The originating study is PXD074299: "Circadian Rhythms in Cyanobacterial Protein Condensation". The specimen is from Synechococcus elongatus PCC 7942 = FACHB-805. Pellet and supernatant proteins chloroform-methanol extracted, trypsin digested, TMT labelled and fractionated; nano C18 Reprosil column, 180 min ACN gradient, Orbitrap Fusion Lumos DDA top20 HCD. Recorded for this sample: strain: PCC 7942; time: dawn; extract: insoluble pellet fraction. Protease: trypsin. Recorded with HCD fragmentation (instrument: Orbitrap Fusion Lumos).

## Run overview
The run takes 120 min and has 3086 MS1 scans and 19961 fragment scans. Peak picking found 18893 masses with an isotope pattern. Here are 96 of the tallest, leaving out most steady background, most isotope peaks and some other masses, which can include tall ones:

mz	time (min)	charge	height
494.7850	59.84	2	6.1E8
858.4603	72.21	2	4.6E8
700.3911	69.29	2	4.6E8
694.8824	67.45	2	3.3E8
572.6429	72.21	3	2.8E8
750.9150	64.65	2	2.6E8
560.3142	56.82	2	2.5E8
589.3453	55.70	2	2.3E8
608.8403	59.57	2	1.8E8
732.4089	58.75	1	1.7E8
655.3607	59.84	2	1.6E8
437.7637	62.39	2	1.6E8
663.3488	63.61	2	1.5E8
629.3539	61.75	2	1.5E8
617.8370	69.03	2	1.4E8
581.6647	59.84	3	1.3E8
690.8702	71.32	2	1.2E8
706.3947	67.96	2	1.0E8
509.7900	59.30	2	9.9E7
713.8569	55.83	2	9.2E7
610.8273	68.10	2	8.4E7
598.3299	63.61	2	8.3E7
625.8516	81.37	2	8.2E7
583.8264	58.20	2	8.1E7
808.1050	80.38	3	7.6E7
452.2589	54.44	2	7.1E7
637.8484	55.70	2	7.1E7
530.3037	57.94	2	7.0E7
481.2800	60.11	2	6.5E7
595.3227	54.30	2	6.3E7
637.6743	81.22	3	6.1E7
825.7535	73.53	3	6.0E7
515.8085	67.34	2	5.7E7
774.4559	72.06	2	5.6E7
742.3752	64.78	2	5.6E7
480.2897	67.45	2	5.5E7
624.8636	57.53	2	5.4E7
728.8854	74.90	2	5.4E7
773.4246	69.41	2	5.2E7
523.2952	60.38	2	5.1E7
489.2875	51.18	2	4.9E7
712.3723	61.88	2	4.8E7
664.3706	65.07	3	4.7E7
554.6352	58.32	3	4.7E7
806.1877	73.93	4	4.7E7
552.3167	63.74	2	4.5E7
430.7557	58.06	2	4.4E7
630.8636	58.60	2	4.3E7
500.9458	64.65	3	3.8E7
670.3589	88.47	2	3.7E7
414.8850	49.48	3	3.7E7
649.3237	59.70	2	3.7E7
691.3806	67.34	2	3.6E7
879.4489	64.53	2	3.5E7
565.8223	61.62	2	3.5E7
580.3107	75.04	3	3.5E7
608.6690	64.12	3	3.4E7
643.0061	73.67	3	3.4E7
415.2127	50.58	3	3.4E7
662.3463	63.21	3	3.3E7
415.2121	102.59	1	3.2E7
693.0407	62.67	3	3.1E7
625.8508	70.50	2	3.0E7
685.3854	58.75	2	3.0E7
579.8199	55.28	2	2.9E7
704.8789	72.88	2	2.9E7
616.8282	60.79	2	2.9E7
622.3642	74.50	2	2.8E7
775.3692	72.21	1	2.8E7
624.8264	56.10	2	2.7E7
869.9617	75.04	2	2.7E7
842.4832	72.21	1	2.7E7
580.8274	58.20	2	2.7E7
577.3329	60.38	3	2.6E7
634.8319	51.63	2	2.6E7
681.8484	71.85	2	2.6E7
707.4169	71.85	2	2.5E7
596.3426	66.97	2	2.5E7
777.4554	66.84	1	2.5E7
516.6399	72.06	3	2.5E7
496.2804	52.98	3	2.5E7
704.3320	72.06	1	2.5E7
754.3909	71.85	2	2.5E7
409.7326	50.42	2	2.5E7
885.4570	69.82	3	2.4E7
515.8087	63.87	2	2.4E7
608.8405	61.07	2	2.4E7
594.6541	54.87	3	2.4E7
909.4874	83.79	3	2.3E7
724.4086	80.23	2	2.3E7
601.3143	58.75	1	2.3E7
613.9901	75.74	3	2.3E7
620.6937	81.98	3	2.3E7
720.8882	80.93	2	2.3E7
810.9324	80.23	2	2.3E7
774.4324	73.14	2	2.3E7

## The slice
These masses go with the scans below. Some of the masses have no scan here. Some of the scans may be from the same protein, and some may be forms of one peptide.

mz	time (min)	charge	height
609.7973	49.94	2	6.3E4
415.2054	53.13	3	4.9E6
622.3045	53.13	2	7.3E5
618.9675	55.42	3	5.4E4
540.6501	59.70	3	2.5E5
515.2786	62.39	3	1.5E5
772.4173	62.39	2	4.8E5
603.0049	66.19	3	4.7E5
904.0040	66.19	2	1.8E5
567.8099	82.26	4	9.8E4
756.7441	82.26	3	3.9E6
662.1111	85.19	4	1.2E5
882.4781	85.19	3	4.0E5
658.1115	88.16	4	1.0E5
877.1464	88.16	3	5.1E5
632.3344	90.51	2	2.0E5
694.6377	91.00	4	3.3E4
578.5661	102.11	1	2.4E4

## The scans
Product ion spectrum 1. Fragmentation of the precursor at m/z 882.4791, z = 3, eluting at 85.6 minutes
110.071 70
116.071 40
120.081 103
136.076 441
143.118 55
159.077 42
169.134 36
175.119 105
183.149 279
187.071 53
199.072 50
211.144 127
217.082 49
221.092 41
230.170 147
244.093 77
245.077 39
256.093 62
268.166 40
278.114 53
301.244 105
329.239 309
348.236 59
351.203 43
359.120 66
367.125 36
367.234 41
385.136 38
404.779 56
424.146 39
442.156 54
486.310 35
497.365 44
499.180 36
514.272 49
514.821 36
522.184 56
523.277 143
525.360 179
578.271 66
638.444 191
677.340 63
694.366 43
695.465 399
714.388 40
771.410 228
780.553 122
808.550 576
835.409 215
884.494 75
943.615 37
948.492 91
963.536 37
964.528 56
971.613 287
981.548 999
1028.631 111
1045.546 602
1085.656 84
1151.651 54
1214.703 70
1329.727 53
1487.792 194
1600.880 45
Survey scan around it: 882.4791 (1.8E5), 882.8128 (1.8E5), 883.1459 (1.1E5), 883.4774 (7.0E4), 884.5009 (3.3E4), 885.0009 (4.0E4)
Matches:
#1 (+229.16)-VPVLGLYGGEDTGIPLGTVQQM(+15.99)R	very strong, 99%
What each peak is: {"175.12": "y1", "578.27": "y4", "677.34": "y5", "835.41": "y7", "948.49": "y8", "1045.55": "y9", "523.28": "y9^2", "329.24": "b1", "525.36": "b3", "638.44": "b4", "695.47": "b5", "808.55": "b6", "971.61": "b7", "1028.63": "b8", "1085.66": "b9", "1214.70": "b10", "1329.73": "b11", "1487.79": "b13", "1600.88": "b14", "714.39": "y6-CH4SO", "771.41": "y7-CH4SO", "884.49": "y8-CH4SO", "981.55": "y9-CH4SO", "514.27": "y9-H2O^2", "1151.65": "y11-CH4SO", "301.24": "a1", "497.37": "a3", "780.55": "a6", "943.62": "a7", "159.08": "TG internal", "183.15": "IP-CO internal", "187.07": "GE internal", "199.07": "DT-H2O internal", "211.14": "IP internal", "217.08": "DT internal", "221.09": "YG internal", "244.09": "GGE internal", "245.08": "ED internal", "268.17": "GIP internal", "278.11": "YGG internal", "359.12": "GGED internal", "367.23": "PVLG internal", "136.08": "Y immonium", "230.17": "whole tag"}

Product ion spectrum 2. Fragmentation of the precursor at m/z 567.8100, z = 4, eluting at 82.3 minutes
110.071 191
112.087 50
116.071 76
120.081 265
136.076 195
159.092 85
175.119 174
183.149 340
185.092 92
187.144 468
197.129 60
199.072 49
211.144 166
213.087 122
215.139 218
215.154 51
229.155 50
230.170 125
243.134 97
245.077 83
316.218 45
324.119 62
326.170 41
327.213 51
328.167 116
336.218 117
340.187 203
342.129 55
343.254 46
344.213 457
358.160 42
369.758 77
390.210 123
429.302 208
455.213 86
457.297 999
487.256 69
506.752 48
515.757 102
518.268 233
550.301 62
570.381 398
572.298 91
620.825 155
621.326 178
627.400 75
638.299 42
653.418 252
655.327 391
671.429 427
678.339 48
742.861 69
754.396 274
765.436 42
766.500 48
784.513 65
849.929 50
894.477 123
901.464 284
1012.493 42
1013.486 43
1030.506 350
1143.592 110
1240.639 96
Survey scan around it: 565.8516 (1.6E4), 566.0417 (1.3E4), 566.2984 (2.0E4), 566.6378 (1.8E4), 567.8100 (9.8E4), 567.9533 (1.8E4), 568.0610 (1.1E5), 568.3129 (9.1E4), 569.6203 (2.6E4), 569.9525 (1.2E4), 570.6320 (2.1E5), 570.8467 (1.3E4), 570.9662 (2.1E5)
Matches:
#1 (+229.16)-NIITIEDPIEFVHQSQR	very strong, 99%
What each peak is: {"175.12": "y1", "390.21": "y3", "518.27": "y4", "655.33": "y5", "328.17": "y5^2", "754.40": "y6", "901.46": "y7", "1030.51": "y8", "515.76": "y8^2", "1143.59": "y9", "572.30": "y9^2", "1240.64": "y10", "620.83": "y10^2", "678.34": "y11^2", "742.86": "y12^2", "849.93": "y14^2", "344.21": "b1", "457.30": "b2", "570.38": "b3", "671.43": "b4", "784.51": "b5", "638.30": "y5-NH3", "1012.49": "y8-H2O", "1013.49": "y8-NH3", "506.75": "y8-H2O^2", "653.42": "b4-H2O", "766.50": "b5-H2O", "316.22": "a1", "429.30": "a2", "183.15": "PI-CO internal", "185.09": "DP-CO internal", "187.14": "IT-CO internal", "197.13": "IT-H2O internal", "211.14": "PI internal", "213.09": "DP internal", "215.14": "IT internal", "243.13": "IE internal", "245.08": "ED internal", "324.12": "EDP-H2O internal", "326.17": "DPI internal", "340.19": "PIE internal", "342.13": "EDP internal", "358.16": "IED internal", "455.21": "IEDP internal", "487.26": "PIEF internal", "110.07": "H immonium", "112.09": "R-NH3 immonium", "120.08": "F immonium", "230.17": "whole tag", "621.33": "y10^2+i"}

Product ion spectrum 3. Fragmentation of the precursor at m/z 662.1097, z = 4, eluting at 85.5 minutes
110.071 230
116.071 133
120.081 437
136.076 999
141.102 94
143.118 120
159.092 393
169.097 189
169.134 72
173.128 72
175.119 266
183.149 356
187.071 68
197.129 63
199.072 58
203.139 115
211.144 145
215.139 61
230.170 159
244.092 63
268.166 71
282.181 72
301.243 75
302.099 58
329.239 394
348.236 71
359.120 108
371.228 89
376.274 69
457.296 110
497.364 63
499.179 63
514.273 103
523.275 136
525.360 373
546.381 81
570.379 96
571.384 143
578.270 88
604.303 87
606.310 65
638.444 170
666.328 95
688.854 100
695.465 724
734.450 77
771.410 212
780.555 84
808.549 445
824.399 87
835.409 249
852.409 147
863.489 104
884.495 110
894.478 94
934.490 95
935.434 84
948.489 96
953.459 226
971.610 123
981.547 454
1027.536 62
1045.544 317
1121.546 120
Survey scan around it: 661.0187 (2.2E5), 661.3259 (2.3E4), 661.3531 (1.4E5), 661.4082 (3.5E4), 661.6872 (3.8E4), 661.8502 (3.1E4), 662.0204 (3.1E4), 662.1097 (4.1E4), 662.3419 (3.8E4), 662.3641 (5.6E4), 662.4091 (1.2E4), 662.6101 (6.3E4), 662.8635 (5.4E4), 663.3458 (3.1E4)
The same neutral mass as scan 1, at another charge and at about the same time. Recurring here: scan 1's b6, b7, y1, y4, y7, y8, y9 and y9^2.
Matches:
#1 (+229.16)-VPVLGLYGGEDTGIPLGTVQQM(+15.99)R	very strong, 99%
What each peak is: {"175.12": "y1", "578.27": "y4", "835.41": "y7", "948.49": "y8", "1045.54": "y9", "523.28": "y9^2", "329.24": "b1", "525.36": "b3", "638.44": "b4", "695.47": "b5", "808.55": "b6", "971.61": "b7", "771.41": "y7-CH4SO", "884.50": "y8-CH4SO", "981.55": "y9-CH4SO", "1027.54": "y9-H2O", "514.27": "y9-H2O^2", "301.24": "a1", "497.36": "a3", "780.56": "a6", "169.13": "PV-CO internal", "183.15": "IP-CO internal", "187.07": "GE internal", "197.13": "PV internal", "211.14": "IP internal", "244.09": "GGE internal", "268.17": "GIP internal", "302.10": "GED internal", "359.12": "GGED internal", "371.23": "LGTV internal", "136.08": "Y immonium", "230.17": "whole tag"}

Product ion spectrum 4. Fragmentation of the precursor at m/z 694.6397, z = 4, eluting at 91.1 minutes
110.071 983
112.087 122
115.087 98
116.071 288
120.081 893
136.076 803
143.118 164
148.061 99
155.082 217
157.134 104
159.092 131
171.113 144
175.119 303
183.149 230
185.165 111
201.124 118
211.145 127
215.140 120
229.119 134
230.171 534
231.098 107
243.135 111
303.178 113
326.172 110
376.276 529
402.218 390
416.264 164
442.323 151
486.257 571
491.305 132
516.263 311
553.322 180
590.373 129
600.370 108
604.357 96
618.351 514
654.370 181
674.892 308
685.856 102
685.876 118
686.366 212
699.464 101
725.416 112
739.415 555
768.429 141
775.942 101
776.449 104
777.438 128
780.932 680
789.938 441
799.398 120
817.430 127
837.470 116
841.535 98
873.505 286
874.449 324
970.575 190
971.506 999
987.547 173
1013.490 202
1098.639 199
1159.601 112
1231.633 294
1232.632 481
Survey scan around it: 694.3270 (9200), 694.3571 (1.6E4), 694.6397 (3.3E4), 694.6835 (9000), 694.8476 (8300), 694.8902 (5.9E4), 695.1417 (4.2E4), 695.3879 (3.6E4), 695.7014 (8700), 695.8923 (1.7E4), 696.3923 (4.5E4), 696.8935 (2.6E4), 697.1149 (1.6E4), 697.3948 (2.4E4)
Matches:
#1 (+229.16)-VLLSQAEQHLETLIPGYTHLQR	very strong, 99%
What each peak is: {"175.12": "y1", "303.18": "y2", "416.26": "y3", "553.32": "y4", "654.37": "y5", "817.43": "y6", "874.45": "y7", "971.51": "y8", "486.26": "y8^2", "442.32": "b2", "841.54": "b6", "970.58": "b7", "1098.64": "b8", "618.35": "b9^2", "674.89": "b10^2", "739.42": "b11^2", "789.94": "b12^2", "780.93": "b12-H2O^2", "837.47": "b13-H2O^2", "155.08": "PG internal", "183.15": "IP-CO internal", "201.12": "LS internal", "211.15": "IP internal", "215.14": "TL internal", "231.10": "ET internal", "243.14": "LE internal", "110.07": "H immonium", "112.09": "R-NH3 immonium", "136.08": "Y immonium", "230.17": "whole tag"}
Likely interfering peptide: (+229.16)-GDNPWVDK(+229.16), charge 2, m/z 694.88; its peaks: y1 376.28, b2 402.22, y2 491.31, b3 516.26, y3 590.37, y4 776.45, b5 799.40, y5 873.51, y6 987.55, b7 1013.49

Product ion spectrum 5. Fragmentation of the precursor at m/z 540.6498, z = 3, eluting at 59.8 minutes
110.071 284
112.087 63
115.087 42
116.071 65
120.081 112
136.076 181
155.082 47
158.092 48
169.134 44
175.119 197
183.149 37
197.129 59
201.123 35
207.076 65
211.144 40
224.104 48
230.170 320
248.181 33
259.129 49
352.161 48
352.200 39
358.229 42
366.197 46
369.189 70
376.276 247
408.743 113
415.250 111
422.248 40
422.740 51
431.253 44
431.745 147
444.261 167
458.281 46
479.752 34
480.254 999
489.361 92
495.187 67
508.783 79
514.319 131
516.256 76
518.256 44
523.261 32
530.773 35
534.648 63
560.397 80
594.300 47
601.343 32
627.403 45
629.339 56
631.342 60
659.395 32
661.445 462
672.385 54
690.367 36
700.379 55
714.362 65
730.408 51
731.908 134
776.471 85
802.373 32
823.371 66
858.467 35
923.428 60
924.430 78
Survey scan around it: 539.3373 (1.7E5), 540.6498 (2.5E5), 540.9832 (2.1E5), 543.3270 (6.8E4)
Matches:
#1 (+229.16)-DRETIN(+0.98)TALK(+229.16)	very strong, 99%
What each peak is: {"376.28": "y1", "489.36": "y2", "560.40": "y3", "661.45": "y4", "776.47": "y5", "366.20": "b4^2", "422.74": "b5^2", "480.25": "b6^2", "530.77": "b7^2", "714.36": "b4-NH3", "534.65": "parent-H2O^3", "112.09": "R-NH3 immonium", "230.17": "whole tag"}

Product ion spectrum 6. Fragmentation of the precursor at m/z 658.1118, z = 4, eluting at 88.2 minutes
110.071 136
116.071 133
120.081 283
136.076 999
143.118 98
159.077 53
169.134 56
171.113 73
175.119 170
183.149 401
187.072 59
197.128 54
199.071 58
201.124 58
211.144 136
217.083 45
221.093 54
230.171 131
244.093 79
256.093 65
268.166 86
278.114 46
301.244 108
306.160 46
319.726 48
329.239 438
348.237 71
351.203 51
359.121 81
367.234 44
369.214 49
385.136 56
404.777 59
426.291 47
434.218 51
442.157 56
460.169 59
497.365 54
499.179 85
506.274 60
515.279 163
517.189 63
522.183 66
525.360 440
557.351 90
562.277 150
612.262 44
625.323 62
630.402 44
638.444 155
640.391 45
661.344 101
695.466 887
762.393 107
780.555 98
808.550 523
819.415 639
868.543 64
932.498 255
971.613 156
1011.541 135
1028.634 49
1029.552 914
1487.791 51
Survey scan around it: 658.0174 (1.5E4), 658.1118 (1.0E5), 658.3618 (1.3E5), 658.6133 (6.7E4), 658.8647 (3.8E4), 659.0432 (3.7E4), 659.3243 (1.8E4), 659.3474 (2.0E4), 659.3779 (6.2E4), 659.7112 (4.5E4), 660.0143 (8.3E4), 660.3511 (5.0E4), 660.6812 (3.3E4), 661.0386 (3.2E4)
Against scan 3, the neutral mass is about 15.99 Da lighter. Recurring here: that scan's b1, b3, b4, b5, b6, b7 and y1. Shifted by that mass, divided by the ion's charge: that scan's y4 to 562.28, y7 to 819.42, y8 to 932.50, y9 to 1029.55, y9^2 to 515.28.
Matches:
#1 (+229.16)-VPVLGLYGGEDTGIPLGTVQQMR	very strong, 99%
What each peak is: {"175.12": "y1", "306.16": "y2", "434.22": "y3", "562.28": "y4", "661.34": "y5", "762.39": "y6", "819.42": "y7", "932.50": "y8", "1029.55": "y9", "515.28": "y9^2", "329.24": "b1", "426.29": "b2", "525.36": "b3", "638.44": "b4", "695.47": "b5", "808.55": "b6", "971.61": "b7", "1028.63": "b8", "1487.79": "b13", "1011.54": "y9-H2O", "506.27": "y9-H2O^2", "301.24": "a1", "497.37": "a3", "780.56": "a6", "143.12": "LG-CO internal", "159.08": "TG internal", "169.13": "PV-CO internal", "171.11": "LG internal", "183.15": "IP-CO internal", "187.07": "GE internal", "197.13": "PV internal", "199.07": "DT-H2O internal", "201.12": "TV internal", "211.14": "IP internal", "217.08": "DT internal", "221.09": "YG internal", "244.09": "GGE internal", "268.17": "GIP internal", "278.11": "YGG internal", "359.12": "GGED internal", "367.23": "PVLG internal", "369.21": "TGIP internal", "136.08": "Y immonium", "230.17": "whole tag"}

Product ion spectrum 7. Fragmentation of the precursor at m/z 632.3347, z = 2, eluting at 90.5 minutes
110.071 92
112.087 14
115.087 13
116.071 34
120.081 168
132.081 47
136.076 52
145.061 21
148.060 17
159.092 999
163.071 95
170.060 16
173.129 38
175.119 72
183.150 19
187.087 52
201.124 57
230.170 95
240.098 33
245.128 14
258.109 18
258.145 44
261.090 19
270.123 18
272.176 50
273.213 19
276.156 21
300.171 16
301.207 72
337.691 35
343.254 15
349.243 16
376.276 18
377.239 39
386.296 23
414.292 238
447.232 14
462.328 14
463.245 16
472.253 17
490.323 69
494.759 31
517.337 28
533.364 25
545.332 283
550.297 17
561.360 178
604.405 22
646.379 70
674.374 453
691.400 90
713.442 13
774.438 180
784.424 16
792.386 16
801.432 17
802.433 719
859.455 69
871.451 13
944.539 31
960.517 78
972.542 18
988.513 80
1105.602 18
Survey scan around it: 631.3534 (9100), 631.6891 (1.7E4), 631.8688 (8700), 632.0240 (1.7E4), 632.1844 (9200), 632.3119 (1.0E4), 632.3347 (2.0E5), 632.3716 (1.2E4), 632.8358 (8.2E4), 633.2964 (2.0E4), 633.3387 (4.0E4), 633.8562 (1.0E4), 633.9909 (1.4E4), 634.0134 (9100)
Matches:
#1 (+229.16)-ALMEQWLSG	very strong, 99%
What each peak is: {"163.07": "y2", "276.16": "y3", "301.21": "b1", "414.29": "b2", "545.33": "b3", "674.37": "b4", "802.43": "b5", "988.51": "b6", "145.06": "y2-H2O", "258.15": "y3-H2O", "784.42": "b5-H2O", "273.21": "a1", "386.30": "a2", "517.34": "a3", "646.38": "a4", "774.44": "a5", "960.52": "a6", "173.13": "LS-CO internal", "201.12": "LS internal", "240.10": "EQ-H2O internal", "245.13": "LM internal", "258.11": "EQ internal", "261.09": "ME internal", "272.18": "WL-CO internal", "300.17": "WL internal", "159.09": "W immonium", "230.17": "whole tag"}

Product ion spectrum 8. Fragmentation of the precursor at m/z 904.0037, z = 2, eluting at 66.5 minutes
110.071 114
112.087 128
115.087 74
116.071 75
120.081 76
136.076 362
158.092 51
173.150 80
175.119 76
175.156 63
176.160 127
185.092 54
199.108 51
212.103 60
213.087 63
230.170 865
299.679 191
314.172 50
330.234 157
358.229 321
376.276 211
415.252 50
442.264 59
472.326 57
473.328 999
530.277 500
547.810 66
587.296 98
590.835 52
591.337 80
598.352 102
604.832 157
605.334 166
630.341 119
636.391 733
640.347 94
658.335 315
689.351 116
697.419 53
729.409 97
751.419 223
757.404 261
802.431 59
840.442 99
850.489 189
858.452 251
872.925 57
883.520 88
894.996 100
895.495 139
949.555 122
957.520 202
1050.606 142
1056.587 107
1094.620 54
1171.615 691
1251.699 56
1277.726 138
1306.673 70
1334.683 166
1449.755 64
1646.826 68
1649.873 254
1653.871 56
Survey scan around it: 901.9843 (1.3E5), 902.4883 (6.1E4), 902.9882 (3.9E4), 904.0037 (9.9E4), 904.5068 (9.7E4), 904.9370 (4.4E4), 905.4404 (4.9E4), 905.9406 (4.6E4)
Matches:
#1 (+229.16)-QGN(+0.98)GAVTVVDYPK(+229.16)	very strong, 99%
What each peak is: {"376.28": "y1", "473.33": "y2", "636.39": "y3", "751.42": "y4", "850.49": "y5", "949.56": "y6", "1050.61": "y7", "1277.73": "y10", "358.23": "b1", "415.25": "b2", "530.28": "b3", "587.30": "b4", "658.34": "b5", "757.40": "b6", "858.45": "b7", "957.52": "b8", "1056.59": "b9", "1171.62": "b10", "1334.68": "b11", "840.44": "b7-H2O", "330.23": "a1", "630.34": "a5", "729.41": "a6", "1306.67": "a11", "895.00": "parent-H2O^2", "895.50": "parent-NH3^2", "314.17": "VVD internal", "136.08": "Y immonium", "230.17": "whole tag"}

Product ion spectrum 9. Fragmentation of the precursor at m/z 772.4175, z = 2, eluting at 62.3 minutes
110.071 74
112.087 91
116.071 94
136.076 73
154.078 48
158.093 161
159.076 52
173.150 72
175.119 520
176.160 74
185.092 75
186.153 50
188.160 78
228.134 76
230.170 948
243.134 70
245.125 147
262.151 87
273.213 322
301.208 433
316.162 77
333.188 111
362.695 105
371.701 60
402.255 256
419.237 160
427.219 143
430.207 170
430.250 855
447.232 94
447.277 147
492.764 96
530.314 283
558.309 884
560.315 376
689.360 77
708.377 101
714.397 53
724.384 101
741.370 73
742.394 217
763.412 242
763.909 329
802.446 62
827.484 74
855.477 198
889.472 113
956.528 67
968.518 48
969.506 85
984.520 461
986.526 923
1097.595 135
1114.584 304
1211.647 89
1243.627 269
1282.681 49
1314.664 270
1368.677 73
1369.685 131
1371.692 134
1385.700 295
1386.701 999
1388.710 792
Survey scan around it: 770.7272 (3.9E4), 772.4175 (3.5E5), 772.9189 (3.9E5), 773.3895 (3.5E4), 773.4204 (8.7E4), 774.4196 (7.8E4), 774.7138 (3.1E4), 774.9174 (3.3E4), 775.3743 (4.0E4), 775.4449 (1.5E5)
Matches:
#1 (+229.16)-AEQPSLELNASR	very strong, 99%
What each peak is: {"175.12": "y1", "262.15": "y2", "333.19": "y3", "447.23": "y4", "560.32": "y5", "689.36": "y6", "802.45": "y7", "889.47": "y8", "986.53": "y9", "1114.58": "y10", "1243.63": "y11", "301.21": "b1", "430.25": "b2", "558.31": "b3", "742.39": "b5", "855.48": "b6", "984.52": "b7", "1097.60": "b8", "1211.65": "b9", "1282.68": "b10", "158.09": "y1-NH3", "245.13": "y2-NH3", "316.16": "y3-NH3", "430.21": "y4-NH3", "968.52": "y9-H2O", "969.51": "y9-NH3", "724.38": "b5-H2O", "273.21": "a1", "402.26": "a2", "530.31": "a3", "714.40": "a5", "827.48": "a6", "956.53": "a7", "763.41": "parent-H2O^2", "763.91": "parent-NH3^2", "159.08": "AS internal", "185.09": "PS internal", "228.13": "LN internal", "243.13": "LE internal", "427.22": "PSLE internal", "112.09": "R-NH3 immonium", "230.17": "whole tag"}

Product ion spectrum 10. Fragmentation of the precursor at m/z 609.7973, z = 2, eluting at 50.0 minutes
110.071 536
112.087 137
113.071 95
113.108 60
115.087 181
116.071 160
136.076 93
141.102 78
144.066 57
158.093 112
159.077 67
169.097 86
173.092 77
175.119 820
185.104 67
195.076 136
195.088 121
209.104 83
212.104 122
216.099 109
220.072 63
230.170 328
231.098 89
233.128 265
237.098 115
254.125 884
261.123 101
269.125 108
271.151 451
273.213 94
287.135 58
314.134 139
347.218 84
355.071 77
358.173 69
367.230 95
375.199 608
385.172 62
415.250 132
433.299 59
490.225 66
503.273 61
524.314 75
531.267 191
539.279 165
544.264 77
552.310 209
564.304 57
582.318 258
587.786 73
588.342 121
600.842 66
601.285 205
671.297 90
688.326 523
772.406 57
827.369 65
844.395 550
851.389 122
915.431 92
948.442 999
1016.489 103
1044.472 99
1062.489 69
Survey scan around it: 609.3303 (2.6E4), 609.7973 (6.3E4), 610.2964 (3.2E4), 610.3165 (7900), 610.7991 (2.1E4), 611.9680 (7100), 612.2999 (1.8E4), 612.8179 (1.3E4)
Matches:
#1 NRPYPTDAER	very strong, 99%
What each peak is: {"175.12": "y1", "375.20": "y3", "490.23": "y4", "688.33": "y6", "851.39": "y7", "948.44": "y8", "271.15": "b2", "531.27": "b4", "844.40": "b7", "915.43": "b8", "1044.47": "b9", "158.09": "y1-NH3", "287.14": "y2-NH3", "358.17": "y3-NH3", "671.30": "y6-NH3", "544.26": "y9-NH3^2", "254.13": "b2-NH3", "827.37": "b7-NH3", "503.27": "a4", "1016.49": "a9", "601.29": "parent-NH3^2", "233.13": "PY-CO internal", "261.12": "PY internal", "314.13": "PTD internal", "385.17": "PTDA internal", "112.09": "R-NH3 immonium", "136.08": "Y immonium"}

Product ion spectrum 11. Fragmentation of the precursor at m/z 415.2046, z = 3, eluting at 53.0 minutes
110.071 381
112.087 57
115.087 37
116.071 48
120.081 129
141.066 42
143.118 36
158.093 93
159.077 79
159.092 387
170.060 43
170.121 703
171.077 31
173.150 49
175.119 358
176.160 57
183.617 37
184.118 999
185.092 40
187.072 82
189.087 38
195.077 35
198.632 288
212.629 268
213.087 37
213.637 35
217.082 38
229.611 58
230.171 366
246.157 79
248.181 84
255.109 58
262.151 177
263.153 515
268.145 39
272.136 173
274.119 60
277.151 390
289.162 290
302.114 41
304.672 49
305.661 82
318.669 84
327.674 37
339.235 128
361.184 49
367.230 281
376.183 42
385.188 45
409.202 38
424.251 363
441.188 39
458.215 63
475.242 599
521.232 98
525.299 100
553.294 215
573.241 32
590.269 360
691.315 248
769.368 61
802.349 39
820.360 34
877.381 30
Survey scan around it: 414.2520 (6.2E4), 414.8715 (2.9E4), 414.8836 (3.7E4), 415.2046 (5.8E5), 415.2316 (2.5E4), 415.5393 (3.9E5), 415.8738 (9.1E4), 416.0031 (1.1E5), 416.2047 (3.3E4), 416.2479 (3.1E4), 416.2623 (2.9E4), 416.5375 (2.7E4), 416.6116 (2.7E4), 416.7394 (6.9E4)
Matches:
#1 (+229.16)-HGETDWNR	very strong, 99%
What each peak is: {"175.12": "y1", "289.16": "y2", "475.24": "y3", "590.27": "y4", "691.32": "y5", "820.36": "y6", "877.38": "y7", "367.23": "b1", "184.12": "b1^2", "424.25": "b2", "212.63": "b2^2", "553.29": "b3", "277.15": "b3^2", "327.67": "b4^2", "769.37": "b5", "385.19": "b5^2", "158.09": "y1-NH3", "272.14": "y2-NH3", "458.22": "y3-NH3", "229.61": "y3-NH3^2", "573.24": "y4-NH3", "802.35": "y6-H2O", "268.15": "b3-H2O^2", "318.67": "b4-H2O^2", "376.18": "b5-H2O^2", "339.24": "a1", "525.30": "a3", "409.20": "parent-H2O^3", "159.08": "GE-CO internal", "187.07": "GE internal", "189.09": "TD-CO internal", "217.08": "TD internal", "274.12": "DW-CO internal", "302.11": "DW internal", "110.07": "H immonium", "112.09": "R-NH3 immonium", "159.09": "W immonium", "230.17": "whole tag"}

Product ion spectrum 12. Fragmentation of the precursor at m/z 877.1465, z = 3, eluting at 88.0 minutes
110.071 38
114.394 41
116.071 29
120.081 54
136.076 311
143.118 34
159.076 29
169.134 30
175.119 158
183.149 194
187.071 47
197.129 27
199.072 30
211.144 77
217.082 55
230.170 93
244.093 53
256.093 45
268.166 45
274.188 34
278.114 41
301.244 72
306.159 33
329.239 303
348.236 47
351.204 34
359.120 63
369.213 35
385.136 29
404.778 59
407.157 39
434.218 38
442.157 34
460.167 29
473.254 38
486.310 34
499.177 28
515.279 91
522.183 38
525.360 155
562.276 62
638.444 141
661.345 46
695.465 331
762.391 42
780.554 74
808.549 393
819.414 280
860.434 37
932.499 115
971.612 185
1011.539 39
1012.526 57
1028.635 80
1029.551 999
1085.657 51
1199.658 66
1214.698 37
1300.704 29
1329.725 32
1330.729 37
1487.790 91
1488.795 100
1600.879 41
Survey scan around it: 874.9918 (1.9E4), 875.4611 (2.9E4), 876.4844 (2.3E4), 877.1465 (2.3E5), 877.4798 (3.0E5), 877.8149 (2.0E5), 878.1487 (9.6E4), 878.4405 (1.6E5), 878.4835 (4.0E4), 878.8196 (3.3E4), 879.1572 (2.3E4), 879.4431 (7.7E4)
Same neutral mass as scan 6, in a different charge state and at about the same time. Recurring here: scan 6's y3, y4, y5, y6, y7, y8, y9 and y9^2.
Matches:
#1 (+229.16)-VPVLGLYGGEDTGIPLGTVQQMR	very strong, 99%
What each peak is: {"175.12": "y1", "306.16": "y2", "434.22": "y3", "562.28": "y4", "661.35": "y5", "762.39": "y6", "819.41": "y7", "932.50": "y8", "1029.55": "y9", "515.28": "y9^2", "1199.66": "y11", "1300.70": "y12", "329.24": "b1", "525.36": "b3", "638.44": "b4", "695.47": "b5", "808.55": "b6", "971.61": "b7", "1028.64": "b8", "1085.66": "b9", "1214.70": "b10", "1329.73": "b11", "1487.79": "b13", "1600.88": "b14", "1011.54": "y9-H2O", "1012.53": "y9-NH3", "301.24": "a1", "780.55": "a6", "159.08": "TG internal", "169.13": "PV-CO internal", "183.15": "IP-CO internal", "187.07": "GE internal", "197.13": "PV internal", "199.07": "DT-H2O internal", "211.14": "IP internal", "217.08": "DT internal", "244.09": "GGE internal", "268.17": "GIP internal", "278.11": "YGG internal", "359.12": "GGED internal", "369.21": "TGIP internal", "407.16": "YGGE internal", "136.08": "Y immonium", "230.17": "whole tag", "1330.73": "b11+i", "1488.80": "b13+i"}

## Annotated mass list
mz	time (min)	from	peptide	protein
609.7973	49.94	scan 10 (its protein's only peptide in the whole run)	NRPYPTDAER	dTDP-4-dehydrorhamnose reductase (Q31LE0) (rests on one peptide)
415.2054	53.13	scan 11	(+229.16)-HGETDWNR	Phosphoglycerate mutase (Q31R02)
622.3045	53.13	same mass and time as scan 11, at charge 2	(+229.16)-HGETDWNR	Phosphoglycerate mutase (Q31R02)
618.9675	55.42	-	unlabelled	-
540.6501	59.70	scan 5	(+229.16)-DRETIN(+0.98)TALK(+229.16)	Twitching motility protein (Q31KP0)
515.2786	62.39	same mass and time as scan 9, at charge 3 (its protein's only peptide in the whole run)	(+229.16)-AEQPSLELNASR	Conserved hypothetical protein CHP03032 domain-containing protein (Q31NK3) (rests on one peptide)
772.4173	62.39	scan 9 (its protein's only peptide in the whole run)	(+229.16)-AEQPSLELNASR	Conserved hypothetical protein CHP03032 domain-containing protein (Q31NK3) (rests on one peptide)
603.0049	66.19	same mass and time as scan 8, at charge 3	(+229.16)-QGN(+0.98)GAVTVVDYPK(+229.16)	Phosphoglycerate mutase (Q31R02)
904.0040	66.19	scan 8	(+229.16)-QGN(+0.98)GAVTVVDYPK(+229.16)	Phosphoglycerate mutase (Q31R02)
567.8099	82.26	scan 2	(+229.16)-NIITIEDPIEFVHQSQR	Twitching motility protein (Q31KP0)
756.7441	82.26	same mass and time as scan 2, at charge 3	(+229.16)-NIITIEDPIEFVHQSQR	Twitching motility protein (Q31KP0)
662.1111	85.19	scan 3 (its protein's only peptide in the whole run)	(+229.16)-VPVLGLYGGEDTGIPLGTVQQM(+15.99)R	Carboxymethylenebutenolidase (Q31PM0) (rests on one peptide)
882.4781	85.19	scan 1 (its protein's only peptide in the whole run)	(+229.16)-VPVLGLYGGEDTGIPLGTVQQM(+15.99)R	Carboxymethylenebutenolidase (Q31PM0) (rests on one peptide)
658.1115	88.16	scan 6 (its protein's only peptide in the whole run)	(+229.16)-VPVLGLYGGEDTGIPLGTVQQMR	Carboxymethylenebutenolidase (Q31PM0) (rests on one peptide)
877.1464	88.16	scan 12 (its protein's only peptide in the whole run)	(+229.16)-VPVLGLYGGEDTGIPLGTVQQMR	Carboxymethylenebutenolidase (Q31PM0) (rests on one peptide)
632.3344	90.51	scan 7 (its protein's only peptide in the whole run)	(+229.16)-ALMEQWLSG	trpD (rests on one peptide)
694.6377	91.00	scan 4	(+229.16)-VLLSQAEQHLETLIPGYTHLQR	argH
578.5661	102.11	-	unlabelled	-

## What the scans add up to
- Scans 2 and 5: 2 peptides of Twitching motility protein (Synpcc7942_2349, Q31KP0). These scans cover residues 199-215 and 252-261 of its 397 residues.
- Scans 8 and 11: 2 peptides of Phosphoglycerate mutase (Synpcc7942_0485, Q31R02). These scans cover residues 236-243 and 403-415 of its 445 residues.